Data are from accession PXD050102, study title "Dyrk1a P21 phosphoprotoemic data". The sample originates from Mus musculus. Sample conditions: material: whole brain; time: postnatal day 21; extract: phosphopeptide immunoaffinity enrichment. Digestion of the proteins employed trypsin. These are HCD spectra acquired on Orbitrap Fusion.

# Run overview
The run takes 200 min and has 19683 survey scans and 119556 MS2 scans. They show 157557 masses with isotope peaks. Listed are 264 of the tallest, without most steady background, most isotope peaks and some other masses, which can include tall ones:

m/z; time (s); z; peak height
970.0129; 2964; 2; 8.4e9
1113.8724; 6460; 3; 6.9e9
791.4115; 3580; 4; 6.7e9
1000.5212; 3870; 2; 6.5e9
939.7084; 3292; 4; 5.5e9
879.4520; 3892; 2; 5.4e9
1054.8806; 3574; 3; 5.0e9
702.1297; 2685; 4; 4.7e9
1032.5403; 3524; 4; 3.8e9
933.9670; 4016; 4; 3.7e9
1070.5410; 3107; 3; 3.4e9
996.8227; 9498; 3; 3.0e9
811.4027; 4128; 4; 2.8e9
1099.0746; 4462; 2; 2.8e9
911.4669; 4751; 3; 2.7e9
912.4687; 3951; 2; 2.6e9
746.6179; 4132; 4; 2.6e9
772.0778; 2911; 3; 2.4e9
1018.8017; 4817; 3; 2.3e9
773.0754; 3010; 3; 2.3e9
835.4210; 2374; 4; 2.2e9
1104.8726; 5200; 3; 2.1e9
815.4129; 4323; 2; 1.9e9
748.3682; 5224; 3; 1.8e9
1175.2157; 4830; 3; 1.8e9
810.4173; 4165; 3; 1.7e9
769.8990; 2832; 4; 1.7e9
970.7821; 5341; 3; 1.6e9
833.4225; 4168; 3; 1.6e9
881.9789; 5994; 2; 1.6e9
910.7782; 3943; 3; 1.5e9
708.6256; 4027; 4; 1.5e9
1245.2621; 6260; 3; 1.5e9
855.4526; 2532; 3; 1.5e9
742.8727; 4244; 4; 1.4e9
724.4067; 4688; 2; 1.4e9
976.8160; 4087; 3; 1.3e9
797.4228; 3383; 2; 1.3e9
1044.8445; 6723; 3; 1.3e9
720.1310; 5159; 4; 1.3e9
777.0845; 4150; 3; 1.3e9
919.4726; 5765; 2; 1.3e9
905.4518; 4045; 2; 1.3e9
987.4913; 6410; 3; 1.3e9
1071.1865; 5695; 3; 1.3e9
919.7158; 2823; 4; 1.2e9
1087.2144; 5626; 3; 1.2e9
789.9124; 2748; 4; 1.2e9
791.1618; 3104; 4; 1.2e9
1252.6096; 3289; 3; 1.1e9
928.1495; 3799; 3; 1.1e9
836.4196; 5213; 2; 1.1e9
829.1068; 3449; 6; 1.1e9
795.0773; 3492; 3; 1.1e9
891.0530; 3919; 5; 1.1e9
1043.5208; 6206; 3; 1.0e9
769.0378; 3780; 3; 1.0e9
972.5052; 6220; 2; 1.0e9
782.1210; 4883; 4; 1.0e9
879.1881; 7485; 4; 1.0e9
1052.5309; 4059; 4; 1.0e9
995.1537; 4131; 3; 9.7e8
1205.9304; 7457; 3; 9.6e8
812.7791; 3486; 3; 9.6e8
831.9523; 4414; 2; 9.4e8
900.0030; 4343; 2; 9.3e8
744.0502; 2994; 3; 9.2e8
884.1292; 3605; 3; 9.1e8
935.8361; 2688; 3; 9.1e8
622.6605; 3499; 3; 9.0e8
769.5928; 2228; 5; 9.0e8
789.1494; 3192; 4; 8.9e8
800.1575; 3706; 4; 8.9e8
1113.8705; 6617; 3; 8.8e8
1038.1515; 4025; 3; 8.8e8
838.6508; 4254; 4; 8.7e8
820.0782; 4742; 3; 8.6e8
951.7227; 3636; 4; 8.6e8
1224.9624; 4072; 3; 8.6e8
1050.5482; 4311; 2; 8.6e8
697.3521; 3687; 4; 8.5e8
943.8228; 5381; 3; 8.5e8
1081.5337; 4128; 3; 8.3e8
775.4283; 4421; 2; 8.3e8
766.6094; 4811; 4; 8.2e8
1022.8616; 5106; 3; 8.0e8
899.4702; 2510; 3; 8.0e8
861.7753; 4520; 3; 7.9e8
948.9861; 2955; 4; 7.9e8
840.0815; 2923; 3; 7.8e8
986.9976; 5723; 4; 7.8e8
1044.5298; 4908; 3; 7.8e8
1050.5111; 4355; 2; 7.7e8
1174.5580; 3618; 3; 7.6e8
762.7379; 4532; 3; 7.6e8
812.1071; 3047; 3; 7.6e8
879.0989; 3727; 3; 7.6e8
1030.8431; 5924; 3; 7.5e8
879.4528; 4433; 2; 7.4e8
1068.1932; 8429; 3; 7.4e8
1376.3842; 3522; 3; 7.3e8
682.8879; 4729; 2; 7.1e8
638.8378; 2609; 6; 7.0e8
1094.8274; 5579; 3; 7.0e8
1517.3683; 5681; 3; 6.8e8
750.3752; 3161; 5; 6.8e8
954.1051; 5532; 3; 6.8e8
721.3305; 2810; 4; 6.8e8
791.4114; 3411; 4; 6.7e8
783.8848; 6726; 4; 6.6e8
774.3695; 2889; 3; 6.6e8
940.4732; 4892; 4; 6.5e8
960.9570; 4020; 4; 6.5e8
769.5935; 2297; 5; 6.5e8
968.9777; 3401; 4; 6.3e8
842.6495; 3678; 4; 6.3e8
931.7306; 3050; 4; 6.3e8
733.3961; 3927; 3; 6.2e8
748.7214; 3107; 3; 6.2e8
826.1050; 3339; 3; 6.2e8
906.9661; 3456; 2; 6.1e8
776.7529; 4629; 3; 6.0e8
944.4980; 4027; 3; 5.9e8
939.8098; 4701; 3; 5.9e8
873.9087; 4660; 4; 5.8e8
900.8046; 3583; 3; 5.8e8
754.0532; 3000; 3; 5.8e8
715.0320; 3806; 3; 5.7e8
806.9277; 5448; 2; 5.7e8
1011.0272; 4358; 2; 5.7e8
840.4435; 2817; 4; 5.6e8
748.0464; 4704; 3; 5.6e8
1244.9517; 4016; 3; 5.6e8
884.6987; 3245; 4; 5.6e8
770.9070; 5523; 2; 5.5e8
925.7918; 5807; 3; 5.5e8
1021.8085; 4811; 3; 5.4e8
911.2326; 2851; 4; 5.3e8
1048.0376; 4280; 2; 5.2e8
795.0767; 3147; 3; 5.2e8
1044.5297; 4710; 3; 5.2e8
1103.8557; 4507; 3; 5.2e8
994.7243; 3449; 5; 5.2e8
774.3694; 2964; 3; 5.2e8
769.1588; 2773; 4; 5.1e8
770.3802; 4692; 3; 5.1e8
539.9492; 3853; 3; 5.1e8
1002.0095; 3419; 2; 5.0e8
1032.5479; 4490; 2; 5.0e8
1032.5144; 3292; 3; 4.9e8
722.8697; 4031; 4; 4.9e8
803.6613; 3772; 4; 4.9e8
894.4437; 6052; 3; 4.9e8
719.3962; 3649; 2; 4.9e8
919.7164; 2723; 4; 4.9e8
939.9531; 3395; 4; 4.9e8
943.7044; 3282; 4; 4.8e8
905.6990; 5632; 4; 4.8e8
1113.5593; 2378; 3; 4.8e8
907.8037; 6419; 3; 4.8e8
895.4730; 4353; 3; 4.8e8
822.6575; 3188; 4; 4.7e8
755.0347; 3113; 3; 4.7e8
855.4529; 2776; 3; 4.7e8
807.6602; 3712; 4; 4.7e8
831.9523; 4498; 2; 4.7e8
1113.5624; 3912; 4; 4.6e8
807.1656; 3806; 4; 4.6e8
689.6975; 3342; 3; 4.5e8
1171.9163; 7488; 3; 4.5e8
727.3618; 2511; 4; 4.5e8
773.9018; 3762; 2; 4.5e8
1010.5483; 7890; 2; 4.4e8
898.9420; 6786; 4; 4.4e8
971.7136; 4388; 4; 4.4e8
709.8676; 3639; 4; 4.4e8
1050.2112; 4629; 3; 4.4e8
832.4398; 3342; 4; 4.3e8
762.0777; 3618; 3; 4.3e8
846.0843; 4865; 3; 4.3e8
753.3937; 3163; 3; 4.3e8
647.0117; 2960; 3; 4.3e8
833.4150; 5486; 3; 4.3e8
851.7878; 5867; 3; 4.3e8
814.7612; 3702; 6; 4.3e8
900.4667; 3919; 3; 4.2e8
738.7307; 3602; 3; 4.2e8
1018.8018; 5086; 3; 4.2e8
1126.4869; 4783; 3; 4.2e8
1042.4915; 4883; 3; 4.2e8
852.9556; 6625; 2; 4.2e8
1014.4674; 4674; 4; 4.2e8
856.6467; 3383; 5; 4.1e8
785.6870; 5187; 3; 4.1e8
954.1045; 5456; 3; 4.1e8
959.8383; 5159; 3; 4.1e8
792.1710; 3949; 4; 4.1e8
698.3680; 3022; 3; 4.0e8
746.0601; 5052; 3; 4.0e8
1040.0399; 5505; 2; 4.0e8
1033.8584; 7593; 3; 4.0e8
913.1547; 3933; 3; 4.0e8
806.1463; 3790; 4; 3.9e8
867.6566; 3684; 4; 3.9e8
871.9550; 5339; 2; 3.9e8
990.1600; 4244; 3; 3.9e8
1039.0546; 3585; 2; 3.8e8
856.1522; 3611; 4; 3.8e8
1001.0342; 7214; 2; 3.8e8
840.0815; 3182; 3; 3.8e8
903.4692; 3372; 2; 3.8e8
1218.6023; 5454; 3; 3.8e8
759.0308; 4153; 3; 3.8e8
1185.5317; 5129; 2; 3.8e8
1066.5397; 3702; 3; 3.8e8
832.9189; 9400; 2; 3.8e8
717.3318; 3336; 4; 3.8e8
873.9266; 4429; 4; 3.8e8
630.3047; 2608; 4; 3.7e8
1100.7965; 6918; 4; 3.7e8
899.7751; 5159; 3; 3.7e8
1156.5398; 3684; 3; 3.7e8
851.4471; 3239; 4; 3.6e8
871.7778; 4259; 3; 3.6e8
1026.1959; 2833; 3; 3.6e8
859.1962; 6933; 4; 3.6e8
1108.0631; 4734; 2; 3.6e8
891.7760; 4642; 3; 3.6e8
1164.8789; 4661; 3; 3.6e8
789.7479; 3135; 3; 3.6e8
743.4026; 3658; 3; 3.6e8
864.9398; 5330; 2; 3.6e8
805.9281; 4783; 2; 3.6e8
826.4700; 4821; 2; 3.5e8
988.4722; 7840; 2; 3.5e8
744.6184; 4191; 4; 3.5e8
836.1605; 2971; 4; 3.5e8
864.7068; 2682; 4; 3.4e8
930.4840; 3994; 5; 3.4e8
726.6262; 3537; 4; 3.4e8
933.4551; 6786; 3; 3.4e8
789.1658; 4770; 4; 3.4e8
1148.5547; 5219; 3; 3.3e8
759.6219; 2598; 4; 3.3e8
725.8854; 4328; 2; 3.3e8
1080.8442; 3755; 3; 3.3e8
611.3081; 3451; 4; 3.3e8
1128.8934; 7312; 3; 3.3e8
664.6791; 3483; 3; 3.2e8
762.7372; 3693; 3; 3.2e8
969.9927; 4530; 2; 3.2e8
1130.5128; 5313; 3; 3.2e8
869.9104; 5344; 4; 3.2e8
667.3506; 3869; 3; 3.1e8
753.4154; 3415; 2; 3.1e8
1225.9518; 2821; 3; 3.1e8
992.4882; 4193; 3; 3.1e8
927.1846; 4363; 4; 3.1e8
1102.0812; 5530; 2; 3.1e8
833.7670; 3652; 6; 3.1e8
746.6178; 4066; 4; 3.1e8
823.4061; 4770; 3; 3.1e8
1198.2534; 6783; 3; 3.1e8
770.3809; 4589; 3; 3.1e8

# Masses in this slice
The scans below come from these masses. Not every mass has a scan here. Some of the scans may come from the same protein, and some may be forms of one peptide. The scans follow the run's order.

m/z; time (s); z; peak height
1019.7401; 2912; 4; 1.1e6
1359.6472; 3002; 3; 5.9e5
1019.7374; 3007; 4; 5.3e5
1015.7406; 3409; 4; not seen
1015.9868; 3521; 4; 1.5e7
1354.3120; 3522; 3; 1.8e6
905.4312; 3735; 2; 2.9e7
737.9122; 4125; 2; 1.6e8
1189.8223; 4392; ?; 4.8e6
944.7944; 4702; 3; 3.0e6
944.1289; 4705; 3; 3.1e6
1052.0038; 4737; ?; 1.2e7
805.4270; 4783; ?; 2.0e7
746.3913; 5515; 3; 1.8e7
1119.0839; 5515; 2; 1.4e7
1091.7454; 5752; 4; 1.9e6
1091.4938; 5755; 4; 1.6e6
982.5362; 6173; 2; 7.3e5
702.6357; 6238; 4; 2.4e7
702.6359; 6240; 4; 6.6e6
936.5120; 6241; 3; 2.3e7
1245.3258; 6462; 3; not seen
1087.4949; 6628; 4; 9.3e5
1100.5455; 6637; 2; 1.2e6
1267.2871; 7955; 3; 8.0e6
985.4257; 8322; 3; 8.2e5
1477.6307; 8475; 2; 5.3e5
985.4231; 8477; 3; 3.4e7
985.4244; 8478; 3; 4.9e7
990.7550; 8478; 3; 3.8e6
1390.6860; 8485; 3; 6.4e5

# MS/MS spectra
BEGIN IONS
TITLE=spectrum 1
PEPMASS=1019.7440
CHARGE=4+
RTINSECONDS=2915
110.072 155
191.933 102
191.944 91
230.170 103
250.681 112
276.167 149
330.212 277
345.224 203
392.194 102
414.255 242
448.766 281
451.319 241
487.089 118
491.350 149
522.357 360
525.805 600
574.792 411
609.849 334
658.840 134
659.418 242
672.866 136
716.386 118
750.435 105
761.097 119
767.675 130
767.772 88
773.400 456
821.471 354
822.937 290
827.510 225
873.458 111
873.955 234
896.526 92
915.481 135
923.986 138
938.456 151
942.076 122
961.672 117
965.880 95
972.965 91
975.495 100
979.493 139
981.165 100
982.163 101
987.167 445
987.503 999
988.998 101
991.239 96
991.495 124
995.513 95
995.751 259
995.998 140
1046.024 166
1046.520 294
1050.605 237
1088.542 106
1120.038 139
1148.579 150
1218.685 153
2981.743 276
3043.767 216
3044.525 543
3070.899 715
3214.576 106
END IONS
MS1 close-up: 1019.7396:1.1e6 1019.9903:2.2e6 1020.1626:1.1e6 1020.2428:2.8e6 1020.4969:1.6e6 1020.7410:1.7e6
Call: (tmtpro)-NRPETSLNQSNVTTEDM(ox)YTNGSPAPGS(ph)PAHAK(tmtpro)
Estimated confidence: highly likely
Peak labels: imm H = 110.072, y3++ = 330.212, y5++ = 414.255, y6-H3PO4++ = 448.766, y1+ = 451.319, y2+ = 522.357, y8-H3PO4++ = 525.805, y8++ = 574.792, y10-H3PO4++ = 609.849, y10++ = 658.840, y3+ = 659.418, b9++ = 672.866, b10++ = 716.386, b11++ = 773.400, b12++ = 822.937, y5+ = 827.510, b13++ = 873.458, y6-H3PO4+ = 896.526, b14-NH3++ = 915.481, b14++ = 923.986, b15-H2O++ = 979.493, b16++ = 1046.024, b16++ isotope = 1046.520, y8-H3PO4+ = 1050.605, y8+ = 1148.579, y10-H3PO4+ = 1218.685

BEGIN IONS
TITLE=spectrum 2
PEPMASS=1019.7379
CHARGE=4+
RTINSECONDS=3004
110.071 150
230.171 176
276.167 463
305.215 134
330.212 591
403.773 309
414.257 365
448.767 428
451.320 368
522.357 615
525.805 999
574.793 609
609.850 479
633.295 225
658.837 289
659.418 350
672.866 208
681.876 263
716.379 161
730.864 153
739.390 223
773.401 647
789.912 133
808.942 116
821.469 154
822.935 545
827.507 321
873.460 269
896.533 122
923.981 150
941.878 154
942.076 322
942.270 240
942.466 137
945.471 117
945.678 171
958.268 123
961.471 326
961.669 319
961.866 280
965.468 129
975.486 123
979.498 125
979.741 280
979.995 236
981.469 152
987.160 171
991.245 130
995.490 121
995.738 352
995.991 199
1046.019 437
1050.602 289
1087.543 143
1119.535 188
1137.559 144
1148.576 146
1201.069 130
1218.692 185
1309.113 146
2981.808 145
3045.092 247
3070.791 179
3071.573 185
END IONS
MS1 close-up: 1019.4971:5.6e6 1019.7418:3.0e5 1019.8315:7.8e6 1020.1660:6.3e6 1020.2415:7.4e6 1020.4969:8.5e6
Same precursor as scan 1. Recurring here: that scan's y2+, y3+, y3++, y5+, y5++, y8+, y8++ and y10++.
Call: (tmtpro)-NRPETSLNQSNVTTEDM(ox)YTNGSPAPGS(ph)PAHAK(tmtpro)
Estimated confidence: almost certain
Peak labels: imm H = 110.071, cleaved tag = 305.215, y3++ = 330.212, y5++ = 414.257, y6-H3PO4++ = 448.767, y1+ = 451.320, y2+ = 522.357, y8-H3PO4++ = 525.805, y8++ = 574.793, y10-H3PO4++ = 609.850, y10++ = 658.837, y3+ = 659.418, b9++ = 672.866, y12-H3PO4++ = 681.876, b10++ = 716.379, y12++ = 730.864, b11++ = 773.401, b12++ = 822.935, y5+ = 827.507, b13++ = 873.460, y6-H3PO4+ = 896.533, b14++ = 923.981, b15-H2O++ = 979.498, b15-NH3++ = 979.995, b16++ = 1046.019, y8-H3PO4+ = 1050.602, b17++ = 1119.535, y8+ = 1148.576, b18++ = 1201.069, y10-H3PO4+ = 1218.692

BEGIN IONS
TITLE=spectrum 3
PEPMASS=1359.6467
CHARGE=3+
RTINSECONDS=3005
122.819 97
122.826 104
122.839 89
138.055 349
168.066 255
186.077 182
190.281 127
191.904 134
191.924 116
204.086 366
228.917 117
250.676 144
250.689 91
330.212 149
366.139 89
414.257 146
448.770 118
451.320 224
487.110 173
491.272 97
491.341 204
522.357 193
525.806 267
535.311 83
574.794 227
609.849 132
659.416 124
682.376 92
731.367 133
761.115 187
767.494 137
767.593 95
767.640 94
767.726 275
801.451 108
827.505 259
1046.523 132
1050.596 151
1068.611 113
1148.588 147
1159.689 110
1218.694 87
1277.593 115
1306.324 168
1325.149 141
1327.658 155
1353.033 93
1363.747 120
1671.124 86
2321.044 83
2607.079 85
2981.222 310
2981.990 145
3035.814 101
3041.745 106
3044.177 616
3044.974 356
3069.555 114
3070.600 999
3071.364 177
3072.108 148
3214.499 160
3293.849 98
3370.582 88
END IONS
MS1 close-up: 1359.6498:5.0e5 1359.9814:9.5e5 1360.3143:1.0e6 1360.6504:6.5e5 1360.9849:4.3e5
Call: (tmtpro)-NRPETSLN(deam)QSNVTTEDM(ox)YTNGSPAPGS(ph)PAHAK(tmtpro)
Estimated confidence: less likely
Alternative assignments: (tmtpro)-NRPETSLNQSN(deam)VTTEDM(ox)YTNGSPAPGS(ph)PAHAK(tmtpro) (less likely); (tmtpro)-NRPETSLNQ(deam)SNVTTEDM(ox)YTNGSPAPGS(ph)PAHAK(tmtpro) (less likely); (tmtpro)-NRPETSLNQSNVTTEDM(ox)YTN(deam)GSPAPGS(ph)PAHAK(tmtpro) (less likely)
Peak labels for the leading candidate: y3++ = 330.212, y5++ = 414.257, y6-H3PO4++ = 448.770, y1+ = 451.320, y2+ = 522.357, y8-H3PO4++ = 525.806, y8++ = 574.794, y10-H3PO4++ = 609.849, y3+ = 659.416, b4+ = 801.451, y5+ = 827.505, y8-H3PO4+ = 1050.596, y8+ = 1148.588, y10-H3PO4+ = 1218.694, y26-NH3+ = 3071.364

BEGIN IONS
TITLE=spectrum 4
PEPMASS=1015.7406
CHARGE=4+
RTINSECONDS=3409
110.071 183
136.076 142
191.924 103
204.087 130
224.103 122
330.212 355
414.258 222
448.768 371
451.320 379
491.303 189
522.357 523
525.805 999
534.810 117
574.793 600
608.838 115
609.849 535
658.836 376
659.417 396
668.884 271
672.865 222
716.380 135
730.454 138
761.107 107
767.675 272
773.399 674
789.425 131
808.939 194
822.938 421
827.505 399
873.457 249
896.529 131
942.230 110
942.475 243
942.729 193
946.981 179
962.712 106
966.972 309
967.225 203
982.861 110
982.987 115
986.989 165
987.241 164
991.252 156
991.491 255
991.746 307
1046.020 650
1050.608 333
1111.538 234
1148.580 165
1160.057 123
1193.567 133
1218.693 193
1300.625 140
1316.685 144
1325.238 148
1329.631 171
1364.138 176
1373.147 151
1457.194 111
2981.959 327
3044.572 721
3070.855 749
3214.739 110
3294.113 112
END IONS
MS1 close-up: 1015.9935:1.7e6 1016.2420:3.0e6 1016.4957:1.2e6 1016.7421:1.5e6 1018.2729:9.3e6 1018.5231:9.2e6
Relative to scan 2, the neutral mass is about 15.99 Da lighter. Shared peaks include that scan's y2+, y3+, y3++, y5+, y5++, y8+, y8++ and y10++. Moved by the same mass, divided by the ion's charge: scan 2's b17++ to 1111.538.
Call: (tmtpro)-NRPETSLNQSNVTTEDMYTNGSPAPGS(ph)PAHAK(tmtpro)
Estimated confidence: almost certain
Peak labels: imm H = 110.071, imm Y = 136.076, y3++ = 330.212, y5++ = 414.258, y6-H3PO4++ = 448.768, y1+ = 451.320, y2+ = 522.357, y8-H3PO4++ = 525.805, y8++ = 574.793, b8++ = 608.838, y10-H3PO4++ = 609.849, y10++ = 658.836, y3+ = 659.417, b9++ = 672.865, b10++ = 716.380, y4+ = 730.454, b11++ = 773.399, y14-H3PO4++ = 789.425, b12++ = 822.938, y5+ = 827.505, b13++ = 873.457, y6-H3PO4+ = 896.529, prec-H3PO4++++ = 991.252, b16++ = 1046.020, y8-H3PO4+ = 1050.608, b17++ = 1111.538, y8+ = 1148.580, y10-H3PO4+ = 1218.693, b20++ = 1300.625, b22-NH3++ = 1364.138

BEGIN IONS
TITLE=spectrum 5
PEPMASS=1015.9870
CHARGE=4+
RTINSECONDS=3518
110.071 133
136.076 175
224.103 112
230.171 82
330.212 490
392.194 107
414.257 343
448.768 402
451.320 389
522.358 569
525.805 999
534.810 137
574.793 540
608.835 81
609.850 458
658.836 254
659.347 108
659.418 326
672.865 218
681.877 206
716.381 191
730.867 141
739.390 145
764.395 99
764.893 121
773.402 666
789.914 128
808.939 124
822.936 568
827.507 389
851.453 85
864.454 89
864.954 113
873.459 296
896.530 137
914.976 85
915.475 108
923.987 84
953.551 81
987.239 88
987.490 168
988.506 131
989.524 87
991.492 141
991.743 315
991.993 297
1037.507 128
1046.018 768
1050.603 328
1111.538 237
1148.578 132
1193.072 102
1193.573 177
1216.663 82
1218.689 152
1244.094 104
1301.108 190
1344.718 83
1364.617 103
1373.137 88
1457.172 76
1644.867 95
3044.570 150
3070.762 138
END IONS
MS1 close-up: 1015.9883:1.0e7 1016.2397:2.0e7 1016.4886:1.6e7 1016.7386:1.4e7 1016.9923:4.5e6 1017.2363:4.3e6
Relative to scan 4, this peptide measures about 0.99 Da heavier. Recurring here: that scan's y2+, y3+, y3++, y5+, y5++, y8+, y8++ and y10++. Shifted by that mass, divided by the ion's charge: that scan's b20++ to 1301.108.
Call: (tmtpro)-NRPETSLNQSNVTTEDMYTN(deam)GSPAPGS(ph)PAHAK(tmtpro)
Estimated confidence: highly likely
Peak labels: imm H = 110.071, imm Y = 136.076, y3++ = 330.212, y5++ = 414.257, y6-H3PO4++ = 448.768, y1+ = 451.320, y2+ = 522.358, y8-H3PO4++ = 525.805, y8++ = 574.793, b8++ = 608.835, y10-H3PO4++ = 609.850, y10++ = 658.836, y3+ = 659.418, b9++ = 672.865, y12-H3PO4++ = 681.877, b10++ = 716.381, y12++ = 730.867, y13-H3PO4++ = 739.390, b11-H2O++ = 764.395, b11-NH3++ = 764.893, b11++ = 773.402, y14-H3PO4++ = 789.914, b12++ = 822.936, y5+ = 827.507, b13-H2O++ = 864.454, b13-NH3++ = 864.954, b13++ = 873.459, y6-H3PO4+ = 896.530, b14-H2O++ = 914.976, b14-NH3++ = 915.475, b14++ = 923.987, y7-H3PO4+ = 953.551, b15++ = 988.506, prec-H3PO4++++ = 991.492, prec-H3PO4++++ isotope = 991.743, prec-H3PO4++++ 2nd isotope = 991.993, b16-NH3++ = 1037.507, b16++ = 1046.018, y8-H3PO4+ = 1050.603, b17++ = 1111.538, y8+ = 1148.578, b18++ = 1193.072, b18++ isotope = 1193.573, b8+ = 1216.663, y10-H3PO4+ = 1218.689, b20++ = 1301.108, b9+ = 1344.718, b22-NH3++ = 1364.617, b22++ = 1373.137, b24++ = 1457.172, b12+ = 1644.867

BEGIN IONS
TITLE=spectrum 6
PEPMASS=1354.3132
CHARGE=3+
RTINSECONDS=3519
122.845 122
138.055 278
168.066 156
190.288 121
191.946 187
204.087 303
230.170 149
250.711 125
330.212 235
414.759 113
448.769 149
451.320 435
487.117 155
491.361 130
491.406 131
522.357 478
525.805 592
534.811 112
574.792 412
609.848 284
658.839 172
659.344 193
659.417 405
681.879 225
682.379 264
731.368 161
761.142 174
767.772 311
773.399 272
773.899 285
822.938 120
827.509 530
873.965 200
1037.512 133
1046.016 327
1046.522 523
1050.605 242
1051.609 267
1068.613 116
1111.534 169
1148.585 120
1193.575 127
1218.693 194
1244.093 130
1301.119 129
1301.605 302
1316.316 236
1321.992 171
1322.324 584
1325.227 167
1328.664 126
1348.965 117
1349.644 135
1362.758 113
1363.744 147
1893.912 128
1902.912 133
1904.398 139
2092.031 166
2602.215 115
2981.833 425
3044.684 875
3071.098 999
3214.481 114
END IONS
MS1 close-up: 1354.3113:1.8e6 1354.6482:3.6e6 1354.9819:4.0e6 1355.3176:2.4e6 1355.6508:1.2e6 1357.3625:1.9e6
Same neutral mass as scan 5, at another charge and at about the same time. The peaks in common include that scan's y1+, y2+, y3+, y3++, y5+, y8+, y8++ and y10++.
Call: (tmtpro)-NRPETSLNQSNVTTEDMYTN(deam)GSPAPGS(ph)PAHAK(tmtpro)
Estimated confidence: more likely than not
Alternative assignments: (tmtpro)-N(deam)RPETSLNQSNVTTEDMYTNGSPAPGS(ph)PAHAK(tmtpro) (less likely)
Peak labels for the leading candidate: y3++ = 330.212, y6-H3PO4++ = 448.769, y1+ = 451.320, y2+ = 522.357, y8-H3PO4++ = 525.805, y8++ = 574.792, y10-H3PO4++ = 609.848, y10++ = 658.839, y10++ isotope = 659.344, y3+ = 659.417, y12-H3PO4++ = 681.879, y12-H3PO4++ isotope = 682.379, b11++ = 773.399, b11++ isotope = 773.899, b12++ = 822.938, y5+ = 827.509, b16-NH3++ = 1037.512, b16++ = 1046.016, b16++ isotope = 1046.522, y8-H3PO4+ = 1050.605, y8-H3PO4+ isotope = 1051.609, b17++ = 1111.534, y8+ = 1148.585, y10-H3PO4+ = 1218.693, b20++ = 1301.119, y12-H3PO4+ = 1362.758

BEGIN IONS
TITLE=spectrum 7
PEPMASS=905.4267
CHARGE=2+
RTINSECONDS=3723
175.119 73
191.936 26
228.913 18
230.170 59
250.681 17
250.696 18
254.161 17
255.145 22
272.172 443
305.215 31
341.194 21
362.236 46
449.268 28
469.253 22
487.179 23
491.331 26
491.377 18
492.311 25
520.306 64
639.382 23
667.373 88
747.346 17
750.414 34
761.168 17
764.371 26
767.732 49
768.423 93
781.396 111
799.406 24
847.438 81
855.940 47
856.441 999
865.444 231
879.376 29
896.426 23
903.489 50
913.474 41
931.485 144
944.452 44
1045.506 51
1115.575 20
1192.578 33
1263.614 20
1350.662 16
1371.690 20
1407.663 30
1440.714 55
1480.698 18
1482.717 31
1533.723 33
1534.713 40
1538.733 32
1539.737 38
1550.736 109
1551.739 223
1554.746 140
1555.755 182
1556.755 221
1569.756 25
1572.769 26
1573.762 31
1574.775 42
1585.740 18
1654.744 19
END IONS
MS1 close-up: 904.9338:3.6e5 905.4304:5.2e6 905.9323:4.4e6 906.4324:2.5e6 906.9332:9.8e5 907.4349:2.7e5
Call: (tmtpro)-GSAFTYPSQQS(ph)PR
Estimated confidence: almost certain
Peak labels: y1+ = 175.119, y2-H2O+ = 254.161, y2-NH3+ = 255.145, y2+ = 272.172, cleaved tag = 305.215, y3-H3PO4+ = 341.194, b1+ = 362.236, b2+ = 449.268, y4-H3PO4+ = 469.253, a3+ = 492.311, b3+ = 520.306, a4+ = 639.382, b4+ = 667.373, b5-H2O+ = 750.414, b5+ = 768.423, y7-H3PO4+ = 781.396, prec-H3PO4++ = 856.441, y7+ = 879.376, prec-H2O++ = 896.426, a6+ = 903.489, b6-H2O+ = 913.474, b6+ = 931.485, y8-H3PO4+ = 944.452, y9-H3PO4+ = 1045.506, b8+ = 1115.575, y10-H3PO4+ = 1192.578, y11-H3PO4+ = 1263.614, b10+ = 1371.690, b11-H3PO4+ = 1440.714

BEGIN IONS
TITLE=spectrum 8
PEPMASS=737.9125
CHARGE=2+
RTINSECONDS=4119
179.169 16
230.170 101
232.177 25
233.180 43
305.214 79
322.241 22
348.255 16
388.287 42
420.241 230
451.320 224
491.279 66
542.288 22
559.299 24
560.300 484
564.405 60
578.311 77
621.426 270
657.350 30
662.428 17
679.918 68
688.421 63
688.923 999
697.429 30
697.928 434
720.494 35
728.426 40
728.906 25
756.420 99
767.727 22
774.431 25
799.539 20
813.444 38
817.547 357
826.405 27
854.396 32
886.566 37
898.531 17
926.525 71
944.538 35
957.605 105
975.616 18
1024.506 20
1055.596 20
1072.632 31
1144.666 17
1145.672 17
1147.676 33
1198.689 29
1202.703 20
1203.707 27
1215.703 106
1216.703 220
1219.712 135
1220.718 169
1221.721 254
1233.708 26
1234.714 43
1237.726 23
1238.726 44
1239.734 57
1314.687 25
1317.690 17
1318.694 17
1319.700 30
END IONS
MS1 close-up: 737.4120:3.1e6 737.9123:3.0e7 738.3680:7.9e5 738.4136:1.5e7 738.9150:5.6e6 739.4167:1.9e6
Call: (tmtpro)-DAS(ph)PVGLK(tmtpro)
Estimated confidence: almost certain
Peak labels: cleaved tag = 305.214, b1+ = 420.241, y1+ = 451.320, b2+ = 491.279, b3-H3PO4+ = 560.300, y2+ = 564.405, y3+ = 621.426, b4-H3PO4+ = 657.350, prec-H3PO4++ = 688.923, y4+ = 720.494, prec-H2O++ = 728.906, b5-H3PO4+ = 756.420, b6-H3PO4+ = 813.444, y5+ = 817.547, a5+ = 826.405, b5+ = 854.396, y6-H3PO4+ = 886.566, b7-H3PO4+ = 926.525, y7-H3PO4+ = 957.605, b7+ = 1024.506

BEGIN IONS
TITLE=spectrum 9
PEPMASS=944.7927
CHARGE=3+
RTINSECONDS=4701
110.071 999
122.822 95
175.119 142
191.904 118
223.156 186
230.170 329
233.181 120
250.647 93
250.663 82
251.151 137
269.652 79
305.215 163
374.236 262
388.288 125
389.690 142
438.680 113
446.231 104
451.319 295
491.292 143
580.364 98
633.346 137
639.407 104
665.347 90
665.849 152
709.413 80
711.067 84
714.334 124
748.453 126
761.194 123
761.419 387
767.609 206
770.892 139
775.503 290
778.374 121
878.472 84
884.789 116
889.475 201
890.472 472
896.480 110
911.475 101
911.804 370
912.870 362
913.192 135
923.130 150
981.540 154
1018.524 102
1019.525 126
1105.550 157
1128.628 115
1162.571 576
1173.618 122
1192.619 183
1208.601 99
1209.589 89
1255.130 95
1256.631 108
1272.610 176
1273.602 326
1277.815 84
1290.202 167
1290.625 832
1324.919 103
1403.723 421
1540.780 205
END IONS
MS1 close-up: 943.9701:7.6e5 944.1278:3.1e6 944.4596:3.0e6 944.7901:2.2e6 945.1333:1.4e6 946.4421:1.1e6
Call: (tmtpro)-S(ph)M(ox)QELSTLHIQGSEQPSLTTSR isolated at M+2
Estimated confidence: highly likely
Peak labels: imm H = 110.071, y1+ = 175.119, int LH-CO = 223.156, int LH = 251.151, cleaved tag = 305.215, y4-H2O+ = 446.231, b9-H3PO4++ = 665.347, b9-H3PO4++ isotope = 665.849, b9++ = 714.334, y7+ = 761.419, y14++ = 770.892, b4-H3PO4+ = 778.374, y8+ = 889.475, y8+ isotope = 890.472, prec-H3PO4+++ = 911.475, prec-H3PO4+++ isotope = 911.804, y9+ = 1018.524, y9+ isotope = 1019.525, y10+ = 1105.550, y11+ = 1162.571, b8-H3PO4+ = 1192.619, y12-NH3+ = 1273.602, y12+ = 1290.625, y13+ = 1403.723, y14+ = 1540.780

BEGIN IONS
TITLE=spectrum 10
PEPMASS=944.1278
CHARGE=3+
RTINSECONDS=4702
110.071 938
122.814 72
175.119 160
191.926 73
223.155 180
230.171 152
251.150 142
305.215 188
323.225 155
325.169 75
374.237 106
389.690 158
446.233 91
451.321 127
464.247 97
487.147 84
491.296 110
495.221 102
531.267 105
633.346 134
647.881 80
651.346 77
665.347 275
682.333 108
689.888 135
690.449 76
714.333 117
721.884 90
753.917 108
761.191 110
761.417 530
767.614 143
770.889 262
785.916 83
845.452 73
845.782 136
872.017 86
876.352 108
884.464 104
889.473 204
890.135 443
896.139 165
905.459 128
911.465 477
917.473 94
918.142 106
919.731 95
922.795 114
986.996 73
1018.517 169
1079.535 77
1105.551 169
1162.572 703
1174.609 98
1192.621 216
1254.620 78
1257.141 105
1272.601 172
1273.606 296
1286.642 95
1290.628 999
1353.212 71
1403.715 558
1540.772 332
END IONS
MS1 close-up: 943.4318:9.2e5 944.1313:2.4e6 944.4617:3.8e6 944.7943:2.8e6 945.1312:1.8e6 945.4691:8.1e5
Call: (tmtpro)-S(ph)M(ox)QELSTLHIQGSEQPSLTTSR
Estimated confidence: almost certain
Peak labels: imm H = 110.071, y1+ = 175.119, int LH-CO = 223.155, int LH = 251.150, cleaved tag = 305.215, y4-H2O+ = 446.233, y4+ = 464.247, b9-H3PO4++ = 665.347, b9++ = 714.333, b10-H3PO4++ = 721.884, y7+ = 761.417, b11-H3PO4++ = 785.916, b4+ = 876.352, y8+ = 889.473, prec-H3PO4+++ = 911.465, prec-CH4SO+++ = 922.795, y9+ = 1018.517, b7-H3PO4+ = 1079.535, y10+ = 1105.551, y11+ = 1162.572, b8-H3PO4+ = 1192.621, y12-NH3+ = 1273.606, y12+ = 1290.628, y13+ = 1403.715, y14+ = 1540.772

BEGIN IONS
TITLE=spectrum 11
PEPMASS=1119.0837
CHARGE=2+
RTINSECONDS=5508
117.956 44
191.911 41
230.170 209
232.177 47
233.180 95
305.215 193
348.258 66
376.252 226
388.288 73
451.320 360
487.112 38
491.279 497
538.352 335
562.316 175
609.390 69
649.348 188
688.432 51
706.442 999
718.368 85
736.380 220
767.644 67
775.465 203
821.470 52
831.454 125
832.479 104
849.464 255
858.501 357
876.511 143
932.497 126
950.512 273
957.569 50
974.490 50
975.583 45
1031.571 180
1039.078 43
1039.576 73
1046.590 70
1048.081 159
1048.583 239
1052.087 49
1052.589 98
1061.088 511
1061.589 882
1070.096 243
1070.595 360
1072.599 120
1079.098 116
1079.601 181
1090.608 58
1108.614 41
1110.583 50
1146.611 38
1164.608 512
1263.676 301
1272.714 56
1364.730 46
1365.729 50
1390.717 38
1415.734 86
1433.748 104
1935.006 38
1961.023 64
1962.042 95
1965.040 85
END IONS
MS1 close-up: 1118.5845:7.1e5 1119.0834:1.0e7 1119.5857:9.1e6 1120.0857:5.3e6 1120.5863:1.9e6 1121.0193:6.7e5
Call: (tmtpro)-ADASSLTVDVTS(ph)PASK(tmtpro)
Estimated confidence: almost certain
Peak labels: cleaved tag = 305.215, a1+ = 348.258, b1+ = 376.252, y1+ = 451.320, b2+ = 491.279, y2+ = 538.352, b3+ = 562.316, y3+ = 609.390, b4+ = 649.348, y4-H2O+ = 688.432, y4+ = 706.442, b5-H2O+ = 718.368, b5+ = 736.380, y5-H3PO4+ = 775.465, a6+ = 821.470, b6-H2O+ = 831.454, b6+ = 849.464, y6-H3PO4+ = 876.511, b7-H2O+ = 932.497, b7+ = 950.512, y6+ = 974.490, y7-H3PO4+ = 975.583, b8-H2O+ = 1031.571, prec-H3PO4++ = 1070.096, prec-H3PO4++ isotope = 1070.595, y8-H3PO4+ = 1090.608, b9+ = 1164.608, b10+ = 1263.676, b11+ = 1364.730, b11+ isotope = 1365.729, b12-H3PO4+ = 1433.748

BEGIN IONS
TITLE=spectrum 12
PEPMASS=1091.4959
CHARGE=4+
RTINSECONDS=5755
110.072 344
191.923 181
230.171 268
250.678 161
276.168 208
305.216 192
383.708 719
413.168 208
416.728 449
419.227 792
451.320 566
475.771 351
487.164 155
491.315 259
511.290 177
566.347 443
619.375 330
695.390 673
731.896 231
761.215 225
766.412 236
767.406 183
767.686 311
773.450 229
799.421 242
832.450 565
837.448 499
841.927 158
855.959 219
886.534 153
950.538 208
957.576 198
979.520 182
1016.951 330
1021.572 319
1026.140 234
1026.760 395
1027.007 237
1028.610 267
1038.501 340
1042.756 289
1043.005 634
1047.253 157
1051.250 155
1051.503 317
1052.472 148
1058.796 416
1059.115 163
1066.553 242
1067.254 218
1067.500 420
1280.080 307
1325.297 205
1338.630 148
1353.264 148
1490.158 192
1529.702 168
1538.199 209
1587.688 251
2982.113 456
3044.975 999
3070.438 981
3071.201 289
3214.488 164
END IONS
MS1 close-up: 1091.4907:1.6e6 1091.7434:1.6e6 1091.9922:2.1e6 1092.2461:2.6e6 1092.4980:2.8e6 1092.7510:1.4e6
Call: (tmtpro)-SLNM(ox)AIAAPPPGFRDS(ph)S(ph)DEEDTQSQATSFHEDK(tmtpro)
Estimated confidence: about even
Alternative assignments: (tmtpro)-SLNM(ox)AIAAPPPGFRDSS(ph)DEEDTQS(ph)QATSFHEDK(tmtpro) (less likely); (tmtpro)-SLNM(ox)AIAAPPPGFRDS(ph)SDEEDTQS(ph)QATSFHEDK(tmtpro) (less likely); (tmtpro)-SLNM(ox)AIAAPPPGFRDSS(ph)DEEDT(ph)QSQATSFHEDK(tmtpro) (less likely)
Peak labels for the leading candidate: imm H = 110.072, cleaved tag = 305.216, y4++ = 416.728, y1+ = 451.320, y2+ = 566.347, b3+ = 619.375, y3+ = 695.390, b4+ = 766.412, b5-CH4SO+ = 773.450, y4+ = 832.450, b5+ = 837.448, y12++ = 841.927, b6-CH4SO+ = 886.534, b6+ = 950.538, b7-CH4SO+ = 957.576, y5+ = 979.520, b7+ = 1021.572, b8-CH4SO+ = 1028.610, y6+ = 1066.553

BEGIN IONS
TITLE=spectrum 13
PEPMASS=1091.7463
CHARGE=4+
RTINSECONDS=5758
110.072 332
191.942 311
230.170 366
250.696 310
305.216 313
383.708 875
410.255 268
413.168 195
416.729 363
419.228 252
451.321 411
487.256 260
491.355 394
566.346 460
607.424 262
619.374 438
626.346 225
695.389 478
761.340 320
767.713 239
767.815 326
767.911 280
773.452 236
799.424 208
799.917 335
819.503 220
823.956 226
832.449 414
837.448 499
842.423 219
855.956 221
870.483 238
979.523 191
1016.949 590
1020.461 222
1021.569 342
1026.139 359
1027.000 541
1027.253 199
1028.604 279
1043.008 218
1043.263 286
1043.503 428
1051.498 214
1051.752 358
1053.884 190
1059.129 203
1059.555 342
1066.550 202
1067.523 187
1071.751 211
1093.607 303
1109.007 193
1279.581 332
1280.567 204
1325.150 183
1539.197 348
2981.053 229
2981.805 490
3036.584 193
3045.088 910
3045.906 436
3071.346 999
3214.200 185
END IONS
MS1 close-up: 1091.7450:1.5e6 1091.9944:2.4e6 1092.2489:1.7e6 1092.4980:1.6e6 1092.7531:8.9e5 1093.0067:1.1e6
Call: (tmtpro)-SLNM(ox)AIAAPPPGFRDS(ph)S(ph)DEEDTQSQATSFHEDK(tmtpro) isolated at M+1
Estimated confidence: less likely
Alternative assignments: (tmtpro)-SLNM(ox)AIAAPPPGFRDSS(ph)DEEDTQS(ph)QATSFHEDK(tmtpro) isolated at M+1 (less likely); (tmtpro)-SLNM(ox)AIAAPPPGFRDS(ph)SDEEDTQS(ph)QATSFHEDK(tmtpro) isolated at M+1 (less likely); (tmtpro)-SLNM(ox)AIAAPPPGFRDSS(ph)DEEDT(ph)QSQATSFHEDK(tmtpro) isolated at M+1 (less likely)
Peak labels for the leading candidate: imm H = 110.072, cleaved tag = 305.216, y4++ = 416.729, y1+ = 451.321, y2+ = 566.346, b3+ = 619.374, y3+ = 695.389, b5-CH4SO+ = 773.452, y4+ = 832.449, b5+ = 837.448, y5+ = 979.523, b7+ = 1021.569, b8-CH4SO+ = 1028.604, y6+ = 1066.550

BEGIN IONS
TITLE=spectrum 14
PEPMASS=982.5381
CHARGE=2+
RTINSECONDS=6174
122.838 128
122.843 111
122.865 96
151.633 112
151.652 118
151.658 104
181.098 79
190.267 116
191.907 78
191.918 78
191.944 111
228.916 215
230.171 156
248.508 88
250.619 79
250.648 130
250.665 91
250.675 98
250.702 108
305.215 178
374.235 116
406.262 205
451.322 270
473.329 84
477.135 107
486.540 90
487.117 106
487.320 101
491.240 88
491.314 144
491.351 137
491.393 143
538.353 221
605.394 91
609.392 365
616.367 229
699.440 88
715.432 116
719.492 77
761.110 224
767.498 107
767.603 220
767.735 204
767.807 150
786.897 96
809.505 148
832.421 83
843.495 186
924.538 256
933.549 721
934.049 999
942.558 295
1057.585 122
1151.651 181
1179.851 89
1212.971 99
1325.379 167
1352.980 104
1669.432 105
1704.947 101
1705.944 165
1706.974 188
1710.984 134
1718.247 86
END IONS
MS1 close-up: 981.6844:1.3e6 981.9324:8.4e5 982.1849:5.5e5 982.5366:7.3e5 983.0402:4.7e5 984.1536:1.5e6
Call: (tmtpro)-S(ph)LEVGAVDTVASK(tmtpro)
Estimated confidence: almost certain
Peak labels: cleaved tag = 305.215, y1+ = 451.322, b2-H3PO4+ = 487.320, y2+ = 538.353, y3+ = 609.392, b3-H3PO4+ = 616.367, b4-H3PO4+ = 715.432, y5+ = 809.505, b6-H3PO4+ = 843.495, y6+ = 924.538, prec-H3PO4++ = 933.549, prec-H3PO4++ isotope = 934.049, b7-H3PO4+ = 942.558, b8-H3PO4+ = 1057.585, y9+ = 1151.651

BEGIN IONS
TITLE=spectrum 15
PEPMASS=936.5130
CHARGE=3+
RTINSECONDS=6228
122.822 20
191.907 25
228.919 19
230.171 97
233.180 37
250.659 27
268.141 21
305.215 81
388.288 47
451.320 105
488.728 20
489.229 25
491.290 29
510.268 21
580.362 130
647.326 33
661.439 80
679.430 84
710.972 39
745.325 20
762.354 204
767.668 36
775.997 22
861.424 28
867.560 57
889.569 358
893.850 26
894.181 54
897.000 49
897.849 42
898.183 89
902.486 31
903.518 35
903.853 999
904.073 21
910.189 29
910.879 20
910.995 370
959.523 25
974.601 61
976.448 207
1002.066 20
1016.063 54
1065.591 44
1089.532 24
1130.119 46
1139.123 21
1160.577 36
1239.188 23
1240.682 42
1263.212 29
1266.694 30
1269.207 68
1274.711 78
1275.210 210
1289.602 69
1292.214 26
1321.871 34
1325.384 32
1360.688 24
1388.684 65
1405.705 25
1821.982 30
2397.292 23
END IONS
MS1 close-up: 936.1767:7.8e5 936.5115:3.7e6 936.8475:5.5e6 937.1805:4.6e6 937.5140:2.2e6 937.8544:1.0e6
Call: (ac)-S(ph)RELHDVDLAEVK(tmtpro)PLVEK(tmtpro)
Estimated confidence: almost certain
Peak labels: b2-H3PO4+ = 268.141, cleaved tag = 305.215, y1+ = 451.320, b8-H3PO4++ = 488.728, b4-H3PO4+ = 510.268, y2+ = 580.362, b5-H3PO4+ = 647.326, y6++ = 661.439, y3+ = 679.430, y7++ = 710.972, b6-H3PO4+ = 762.354, b7-H3PO4+ = 861.424, y10++ = 867.560, y5+ = 889.569, prec-H3PO4+++ = 903.853, b13-H3PO4++ = 910.995, b14-H3PO4++ = 959.523, y12++ = 974.601, b8-H3PO4+ = 976.448, b15-H3PO4++ = 1016.063, b16-H3PO4++ = 1065.591, b9-H3PO4+ = 1089.532, b17-H3PO4++ = 1130.119, b10-H3PO4+ = 1160.577, b11-H3PO4+ = 1289.602, y6+ = 1321.871, b12-H3PO4+ = 1388.684

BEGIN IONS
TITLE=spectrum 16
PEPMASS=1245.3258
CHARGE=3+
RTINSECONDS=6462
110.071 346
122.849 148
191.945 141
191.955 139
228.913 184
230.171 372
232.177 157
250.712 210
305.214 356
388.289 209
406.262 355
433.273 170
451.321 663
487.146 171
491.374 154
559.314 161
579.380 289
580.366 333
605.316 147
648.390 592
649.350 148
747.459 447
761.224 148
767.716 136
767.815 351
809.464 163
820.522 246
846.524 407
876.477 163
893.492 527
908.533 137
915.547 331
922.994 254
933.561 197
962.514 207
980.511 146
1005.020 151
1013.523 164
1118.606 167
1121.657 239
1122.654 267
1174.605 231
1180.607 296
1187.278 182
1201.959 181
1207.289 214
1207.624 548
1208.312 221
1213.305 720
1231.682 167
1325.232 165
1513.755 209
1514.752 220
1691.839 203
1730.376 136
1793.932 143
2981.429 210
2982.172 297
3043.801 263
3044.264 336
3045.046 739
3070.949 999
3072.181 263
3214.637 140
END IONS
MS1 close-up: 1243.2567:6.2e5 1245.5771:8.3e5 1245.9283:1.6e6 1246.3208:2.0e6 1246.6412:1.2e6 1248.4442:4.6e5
Call: (tmtpro)-QGS(ph)LHVGDEILEINGTNVTNHSVDQLQK(tmtpro)
Estimated confidence: highly likely
Peak labels: imm H = 110.071, cleaved tag = 305.214, b1+ = 433.273, y1+ = 451.321, b3-H3PO4+ = 559.314, y2+ = 579.380, b9-H3PO4++ = 605.316, b5-H3PO4+ = 809.464, y4+ = 820.522, b6-H3PO4+ = 908.533, y14++ = 922.994, y7+ = 1121.657, y7+ isotope = 1122.654

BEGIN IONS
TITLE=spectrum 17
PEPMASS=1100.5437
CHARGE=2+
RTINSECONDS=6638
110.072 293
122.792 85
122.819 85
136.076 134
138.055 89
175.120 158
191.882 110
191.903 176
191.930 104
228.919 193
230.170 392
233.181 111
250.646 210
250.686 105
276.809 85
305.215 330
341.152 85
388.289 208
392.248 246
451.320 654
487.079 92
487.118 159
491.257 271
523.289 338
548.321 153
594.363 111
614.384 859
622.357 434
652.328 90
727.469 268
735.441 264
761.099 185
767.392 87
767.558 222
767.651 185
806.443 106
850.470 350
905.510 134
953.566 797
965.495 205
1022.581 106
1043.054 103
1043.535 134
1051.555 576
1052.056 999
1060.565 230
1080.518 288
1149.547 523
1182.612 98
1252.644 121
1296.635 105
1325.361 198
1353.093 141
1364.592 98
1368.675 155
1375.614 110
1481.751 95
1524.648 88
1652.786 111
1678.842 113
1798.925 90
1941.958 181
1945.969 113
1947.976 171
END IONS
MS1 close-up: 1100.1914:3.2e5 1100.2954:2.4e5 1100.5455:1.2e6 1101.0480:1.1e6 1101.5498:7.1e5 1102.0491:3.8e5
Call: (tmtpro)-SMVLDDDS(ph)PEIYK(tmtpro)
Estimated confidence: almost certain
Peak labels: imm Y = 136.076, cleaved tag = 305.215, b1+ = 392.248, y1+ = 451.320, b2+ = 523.289, a3+ = 594.363, y2+ = 614.384, b3+ = 622.357, y3+ = 727.469, b4+ = 735.441, b5+ = 850.470, y5+ = 953.566, b6+ = 965.495, y6-H3PO4+ = 1022.581, prec-H3PO4++ = 1051.555, prec-H3PO4++ isotope = 1052.056, b7+ = 1080.518, b8-H3PO4+ = 1149.547, y8-H3PO4+ = 1252.644

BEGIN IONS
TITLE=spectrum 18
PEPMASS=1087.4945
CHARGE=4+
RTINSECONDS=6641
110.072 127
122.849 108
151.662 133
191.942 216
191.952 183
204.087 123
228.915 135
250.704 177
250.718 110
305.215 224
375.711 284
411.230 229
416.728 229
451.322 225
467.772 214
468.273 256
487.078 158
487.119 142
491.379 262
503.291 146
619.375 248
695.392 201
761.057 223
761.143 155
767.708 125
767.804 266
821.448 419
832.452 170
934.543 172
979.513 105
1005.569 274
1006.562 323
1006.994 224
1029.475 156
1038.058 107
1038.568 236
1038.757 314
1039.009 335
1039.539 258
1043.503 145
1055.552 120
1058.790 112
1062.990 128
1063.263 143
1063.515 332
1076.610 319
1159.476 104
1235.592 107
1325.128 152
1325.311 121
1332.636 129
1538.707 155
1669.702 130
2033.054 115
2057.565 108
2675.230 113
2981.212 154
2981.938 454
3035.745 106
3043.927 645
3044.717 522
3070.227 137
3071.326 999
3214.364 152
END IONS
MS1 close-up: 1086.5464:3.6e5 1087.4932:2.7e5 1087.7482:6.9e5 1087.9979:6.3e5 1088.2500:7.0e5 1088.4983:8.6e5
Call: (tmtpro)-SLNMAIAAPPPGFRDS(ph)S(ph)DEEDTQSQATSFHEDK(tmtpro)
Estimated confidence: less likely
Alternative assignments: (tmtpro)-SLNMAIAAPPPGFRDSS(ph)DEEDTQS(ph)QATSFHEDK(tmtpro) (less likely); (tmtpro)-SLNMAIAAPPPGFRDS(ph)SDEEDTQS(ph)QATSFHEDK(tmtpro) (less likely); (tmtpro)-SLNMAIAAPPPGFRDSSDEEDTQS(ph)QATS(ph)FHEDK(tmtpro) (less likely)
Peak labels for the leading candidate: imm H = 110.072, cleaved tag = 305.215, y4++ = 416.728, y1+ = 451.322, b3+ = 619.375, y3+ = 695.392, b5+ = 821.448, y4+ = 832.452, b6+ = 934.543, y5+ = 979.513, b7+ = 1005.569, prec-H3PO4++++ = 1062.990, b8+ = 1076.610, b24+ = 2981.212

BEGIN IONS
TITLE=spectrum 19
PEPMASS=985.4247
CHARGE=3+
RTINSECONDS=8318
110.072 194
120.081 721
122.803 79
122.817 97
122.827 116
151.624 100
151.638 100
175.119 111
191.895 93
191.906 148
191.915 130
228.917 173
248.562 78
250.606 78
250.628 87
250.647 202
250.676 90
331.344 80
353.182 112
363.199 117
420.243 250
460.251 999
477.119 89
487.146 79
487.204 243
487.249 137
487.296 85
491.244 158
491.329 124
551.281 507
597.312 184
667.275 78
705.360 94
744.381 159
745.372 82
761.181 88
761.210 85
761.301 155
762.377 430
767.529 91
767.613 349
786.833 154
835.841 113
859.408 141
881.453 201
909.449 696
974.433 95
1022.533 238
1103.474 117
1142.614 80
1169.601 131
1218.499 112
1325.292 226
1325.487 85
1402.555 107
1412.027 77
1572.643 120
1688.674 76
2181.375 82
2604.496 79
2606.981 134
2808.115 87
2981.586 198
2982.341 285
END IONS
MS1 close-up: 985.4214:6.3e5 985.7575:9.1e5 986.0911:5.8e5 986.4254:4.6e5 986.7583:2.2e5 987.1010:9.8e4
Call: (tmtpro)-DMPGGFLFDGLS(ph)DDEDDFHPSTR
Estimated confidence: almost certain
Peak labels: imm H = 110.072, imm F = 120.081, y1+ = 175.119, y3+ = 363.199, b1+ = 420.243, y4+ = 460.251, b2+ = 551.281, y5+ = 597.312, y11++ = 667.275, b4+ = 705.360, y6+ = 744.381, b5+ = 762.377, y14-H3PO4++ = 786.833, y7+ = 859.408, a6+ = 881.453, b6+ = 909.449, y8+ = 974.433, b7+ = 1022.533, y9+ = 1103.474, b8+ = 1169.601, y10+ = 1218.499, y12-H3PO4+ = 1402.555, y14-H3PO4+ = 1572.643

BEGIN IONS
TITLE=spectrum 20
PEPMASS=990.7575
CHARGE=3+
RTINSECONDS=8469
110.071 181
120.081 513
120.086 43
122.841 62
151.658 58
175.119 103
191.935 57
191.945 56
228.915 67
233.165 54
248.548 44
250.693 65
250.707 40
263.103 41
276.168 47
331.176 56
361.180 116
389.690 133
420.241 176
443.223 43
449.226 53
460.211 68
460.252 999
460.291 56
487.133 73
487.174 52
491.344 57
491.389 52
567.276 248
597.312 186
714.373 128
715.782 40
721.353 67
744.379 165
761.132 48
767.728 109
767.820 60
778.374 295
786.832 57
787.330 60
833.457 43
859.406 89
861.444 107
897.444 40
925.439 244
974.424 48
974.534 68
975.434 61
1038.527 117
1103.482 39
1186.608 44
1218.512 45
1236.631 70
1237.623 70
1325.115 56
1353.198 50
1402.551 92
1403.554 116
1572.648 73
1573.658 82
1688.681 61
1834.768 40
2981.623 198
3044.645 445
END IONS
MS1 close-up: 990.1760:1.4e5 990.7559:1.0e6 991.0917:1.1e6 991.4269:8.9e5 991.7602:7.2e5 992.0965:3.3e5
Relative to scan 19, this peptide measures about 16.00 Da heavier. Recurring here: that scan's b1+, y1+, y4+, y5+, y6+, y7+, y9+ and y10+. Shifted by that mass: scan 19's b2+ to 567.276, b4+ to 721.353, b5+ to 778.374, b6+ to 925.439, b7+ to 1038.527.
Call: (tmtpro)-DM(ox)PGGFLFDGLS(ph)DDEDDFHPSTR
Estimated confidence: almost certain
Peak labels: imm H = 110.071, imm F = 120.081, y1+ = 175.119, int FD = 263.103, y2+ = 276.168, b1+ = 420.241, y4-NH3+ = 443.223, y4+ = 460.252, b2+ = 567.276, y5+ = 597.312, b5-CH4SO+ = 714.373, b4+ = 721.353, y6+ = 744.379, b5+ = 778.374, y14-H3PO4++ = 786.832, y14-H3PO4++ isotope = 787.330, y7+ = 859.406, b6-CH4SO+ = 861.444, a6+ = 897.444, b6+ = 925.439, b7-CH4SO+ = 974.534, b7+ = 1038.527, y9+ = 1103.482, y10+ = 1218.512, b9-CH4SO+ = 1236.631, y12-H3PO4+ = 1402.551, y12-H3PO4+ isotope = 1403.554, y14-H3PO4+ = 1572.648, y14-H3PO4+ isotope = 1573.658, y16-H3PO4+ = 1834.768

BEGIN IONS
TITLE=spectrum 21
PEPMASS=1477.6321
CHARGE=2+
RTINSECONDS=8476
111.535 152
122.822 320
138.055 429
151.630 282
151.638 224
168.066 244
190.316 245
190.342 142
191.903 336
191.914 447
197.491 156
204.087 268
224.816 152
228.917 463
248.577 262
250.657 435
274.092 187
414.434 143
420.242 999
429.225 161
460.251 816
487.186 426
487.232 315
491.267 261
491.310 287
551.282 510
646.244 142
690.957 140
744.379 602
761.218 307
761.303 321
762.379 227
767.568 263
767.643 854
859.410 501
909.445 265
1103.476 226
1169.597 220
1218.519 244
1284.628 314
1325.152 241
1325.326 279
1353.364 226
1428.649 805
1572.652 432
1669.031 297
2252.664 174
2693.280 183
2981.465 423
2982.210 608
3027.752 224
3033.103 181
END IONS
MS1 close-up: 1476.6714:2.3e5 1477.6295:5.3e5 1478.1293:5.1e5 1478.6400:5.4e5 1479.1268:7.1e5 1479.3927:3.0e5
The same neutral mass as scan 19, in a different charge state, but 3 min later. Recurring here: scan 19's b2+, b5+, b6+, b8+, y4+, y6+, y7+ and y9+.
Call: (tmtpro)-DMPGGFLFDGLS(ph)DDEDDFHPSTR
Estimated confidence: almost certain
Peak labels: b1+ = 420.242, y4+ = 460.251, b2+ = 551.282, y6+ = 744.379, b5+ = 762.379, y7+ = 859.410, b6+ = 909.445, y9+ = 1103.476, b8+ = 1169.597, b9+ = 1284.628, prec-H3PO4++ = 1428.649, y14-H3PO4+ = 1572.652

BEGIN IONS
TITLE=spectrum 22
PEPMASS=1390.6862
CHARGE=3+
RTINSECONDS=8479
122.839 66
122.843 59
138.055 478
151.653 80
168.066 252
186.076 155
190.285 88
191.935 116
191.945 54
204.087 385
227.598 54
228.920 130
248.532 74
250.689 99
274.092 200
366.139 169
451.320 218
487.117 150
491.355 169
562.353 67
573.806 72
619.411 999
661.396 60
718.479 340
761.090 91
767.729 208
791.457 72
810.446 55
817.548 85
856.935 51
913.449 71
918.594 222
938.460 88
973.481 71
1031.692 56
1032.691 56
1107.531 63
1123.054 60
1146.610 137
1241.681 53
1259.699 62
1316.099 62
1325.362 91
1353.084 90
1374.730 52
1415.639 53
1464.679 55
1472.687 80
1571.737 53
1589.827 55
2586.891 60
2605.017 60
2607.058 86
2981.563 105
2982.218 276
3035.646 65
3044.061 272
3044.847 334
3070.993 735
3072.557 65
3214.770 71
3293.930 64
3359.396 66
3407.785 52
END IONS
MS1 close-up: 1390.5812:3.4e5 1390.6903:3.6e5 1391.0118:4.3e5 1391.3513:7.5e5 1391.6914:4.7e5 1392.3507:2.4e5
Call: (tmtpro)-RAEQIEDINNTGTESAS(ph)EEGDDS(ph)LLITVVPAK(tmtpro)
Estimated confidence: less likely
Alternative assignments: (tmtpro)-RAEQIEDINNTGTES(ph)ASEEGDDS(ph)LLITVVPAK(tmtpro) (less likely); (tmtpro)-RAEQIEDINNTGTES(ph)AS(ph)EEGDDSLLITVVPAK(tmtpro) (less likely)
Peak labels for the leading candidate: y1+ = 451.320, b7++ = 573.806, y3+ = 619.411, b3+ = 661.396, y4+ = 718.479, y5+ = 817.548, y6+ = 918.594, b14++ = 938.460, b15-NH3++ = 973.481, y7+ = 1031.692, y7+ isotope = 1032.691, b7+ = 1146.610, b8-H2O+ = 1241.681, b8+ = 1259.699

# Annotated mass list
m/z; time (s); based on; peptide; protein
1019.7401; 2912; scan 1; (tmtpro)-NRPETSLNQSNVTTEDM(ox)YTNGSPAPGS(ph)PAHAK(tmtpro); Mpp1
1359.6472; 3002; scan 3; (tmtpro)-NRPETSLN(deam)QSNVTTEDM(ox)YTNGSPAPGS(ph)PAHAK(tmtpro) (only a guess); Mpp1, if the peptide is right
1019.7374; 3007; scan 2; (tmtpro)-NRPETSLNQSNVTTEDM(ox)YTNGSPAPGS(ph)PAHAK(tmtpro); Mpp1
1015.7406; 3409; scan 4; (tmtpro)-NRPETSLNQSNVTTEDMYTNGSPAPGS(ph)PAHAK(tmtpro); Mpp1
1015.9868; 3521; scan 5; (tmtpro)-NRPETSLNQSNVTTEDMYTN(deam)GSPAPGS(ph)PAHAK(tmtpro); Mpp1
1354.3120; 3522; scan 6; (tmtpro)-NRPETSLNQSNVTTEDMYTN(deam)GSPAPGS(ph)PAHAK(tmtpro) (uncertain); Mpp1
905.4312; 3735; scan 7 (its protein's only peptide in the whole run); (tmtpro)-GSAFTYPSQQS(ph)PR; Kcnq3 (rests on one peptide)
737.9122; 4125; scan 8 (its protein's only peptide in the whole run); (tmtpro)-DAS(ph)PVGLK(tmtpro); Cacng4 (rests on one peptide)
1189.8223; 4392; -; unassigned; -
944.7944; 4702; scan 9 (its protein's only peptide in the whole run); (tmtpro)-S(ph)M(ox)QELSTLHIQGSEQPSLTTSR isolated at M+2; Kcnd3 (rests on one peptide)
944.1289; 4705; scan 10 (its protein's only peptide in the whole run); (tmtpro)-S(ph)M(ox)QELSTLHIQGSEQPSLTTSR; Kcnd3 (rests on one peptide)
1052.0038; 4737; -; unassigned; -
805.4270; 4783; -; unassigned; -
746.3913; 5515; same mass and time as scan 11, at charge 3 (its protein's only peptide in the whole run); (tmtpro)-ADASSLTVDVTS(ph)PASK(tmtpro); Gorasp2 (rests on one peptide)
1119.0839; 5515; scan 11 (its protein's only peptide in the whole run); (tmtpro)-ADASSLTVDVTS(ph)PASK(tmtpro); Gorasp2 (rests on one peptide)
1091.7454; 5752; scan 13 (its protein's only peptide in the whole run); (tmtpro)-SLNM(ox)AIAAPPPGFRDS(ph)S(ph)DEEDTQSQATSFHEDK(tmtpro) isolated at M+1 (only a guess); Frmpd4, if the peptide is right (rests on one peptide)
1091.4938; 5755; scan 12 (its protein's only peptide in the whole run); (tmtpro)-SLNM(ox)AIAAPPPGFRDS(ph)S(ph)DEEDTQSQATSFHEDK(tmtpro) (only a guess); Frmpd4, if the peptide is right (rests on one peptide)
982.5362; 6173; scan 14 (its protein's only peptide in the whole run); (tmtpro)-S(ph)LEVGAVDTVASK(tmtpro); Ubxn10 (rests on one peptide)
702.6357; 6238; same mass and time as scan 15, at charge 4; (ac)-S(ph)RELHDVDLAEVK(tmtpro)PLVEK(tmtpro); Ndrg1
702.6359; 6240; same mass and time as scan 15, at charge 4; (ac)-S(ph)RELHDVDLAEVK(tmtpro)PLVEK(tmtpro); Ndrg1
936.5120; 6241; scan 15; (ac)-S(ph)RELHDVDLAEVK(tmtpro)PLVEK(tmtpro); Ndrg1
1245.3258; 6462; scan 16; (tmtpro)-QGS(ph)LHVGDEILEINGTNVTNHSVDQLQK(tmtpro); Mpp1
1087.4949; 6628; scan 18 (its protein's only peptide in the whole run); (tmtpro)-SLNMAIAAPPPGFRDS(ph)S(ph)DEEDTQSQATSFHEDK(tmtpro) (only a guess); Frmpd4, if the peptide is right (rests on one peptide)
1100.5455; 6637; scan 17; (tmtpro)-SMVLDDDS(ph)PEIYK(tmtpro); Nexn
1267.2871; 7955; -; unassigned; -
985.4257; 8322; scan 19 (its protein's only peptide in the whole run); (tmtpro)-DMPGGFLFDGLS(ph)DDEDDFHPSTR; Ubl7 (rests on one peptide)
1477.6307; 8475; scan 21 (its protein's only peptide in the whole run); (tmtpro)-DMPGGFLFDGLS(ph)DDEDDFHPSTR; Ubl7 (rests on one peptide)
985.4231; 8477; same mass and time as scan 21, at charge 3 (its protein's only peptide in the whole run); (tmtpro)-DMPGGFLFDGLS(ph)DDEDDFHPSTR; Ubl7 (rests on one peptide)
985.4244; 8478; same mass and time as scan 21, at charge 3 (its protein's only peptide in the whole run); (tmtpro)-DMPGGFLFDGLS(ph)DDEDDFHPSTR; Ubl7 (rests on one peptide)
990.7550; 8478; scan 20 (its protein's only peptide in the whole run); (tmtpro)-DM(ox)PGGFLFDGLS(ph)DDEDDFHPSTR; Ubl7 (rests on one peptide)
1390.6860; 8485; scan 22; (tmtpro)-RAEQIEDINNTGTESAS(ph)EEGDDS(ph)LLITVVPAK(tmtpro) (only a guess); Nexn, if the peptide is right

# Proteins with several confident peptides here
- Scans 1, 2, 4, 5, 6 and 16: 2 peptides of 55 kDa erythrocyte membrane protein (Mpp1, P70290). These scans cover residues 31-62 and 108-135 of its 466 residues. Scan 3 may belong here too.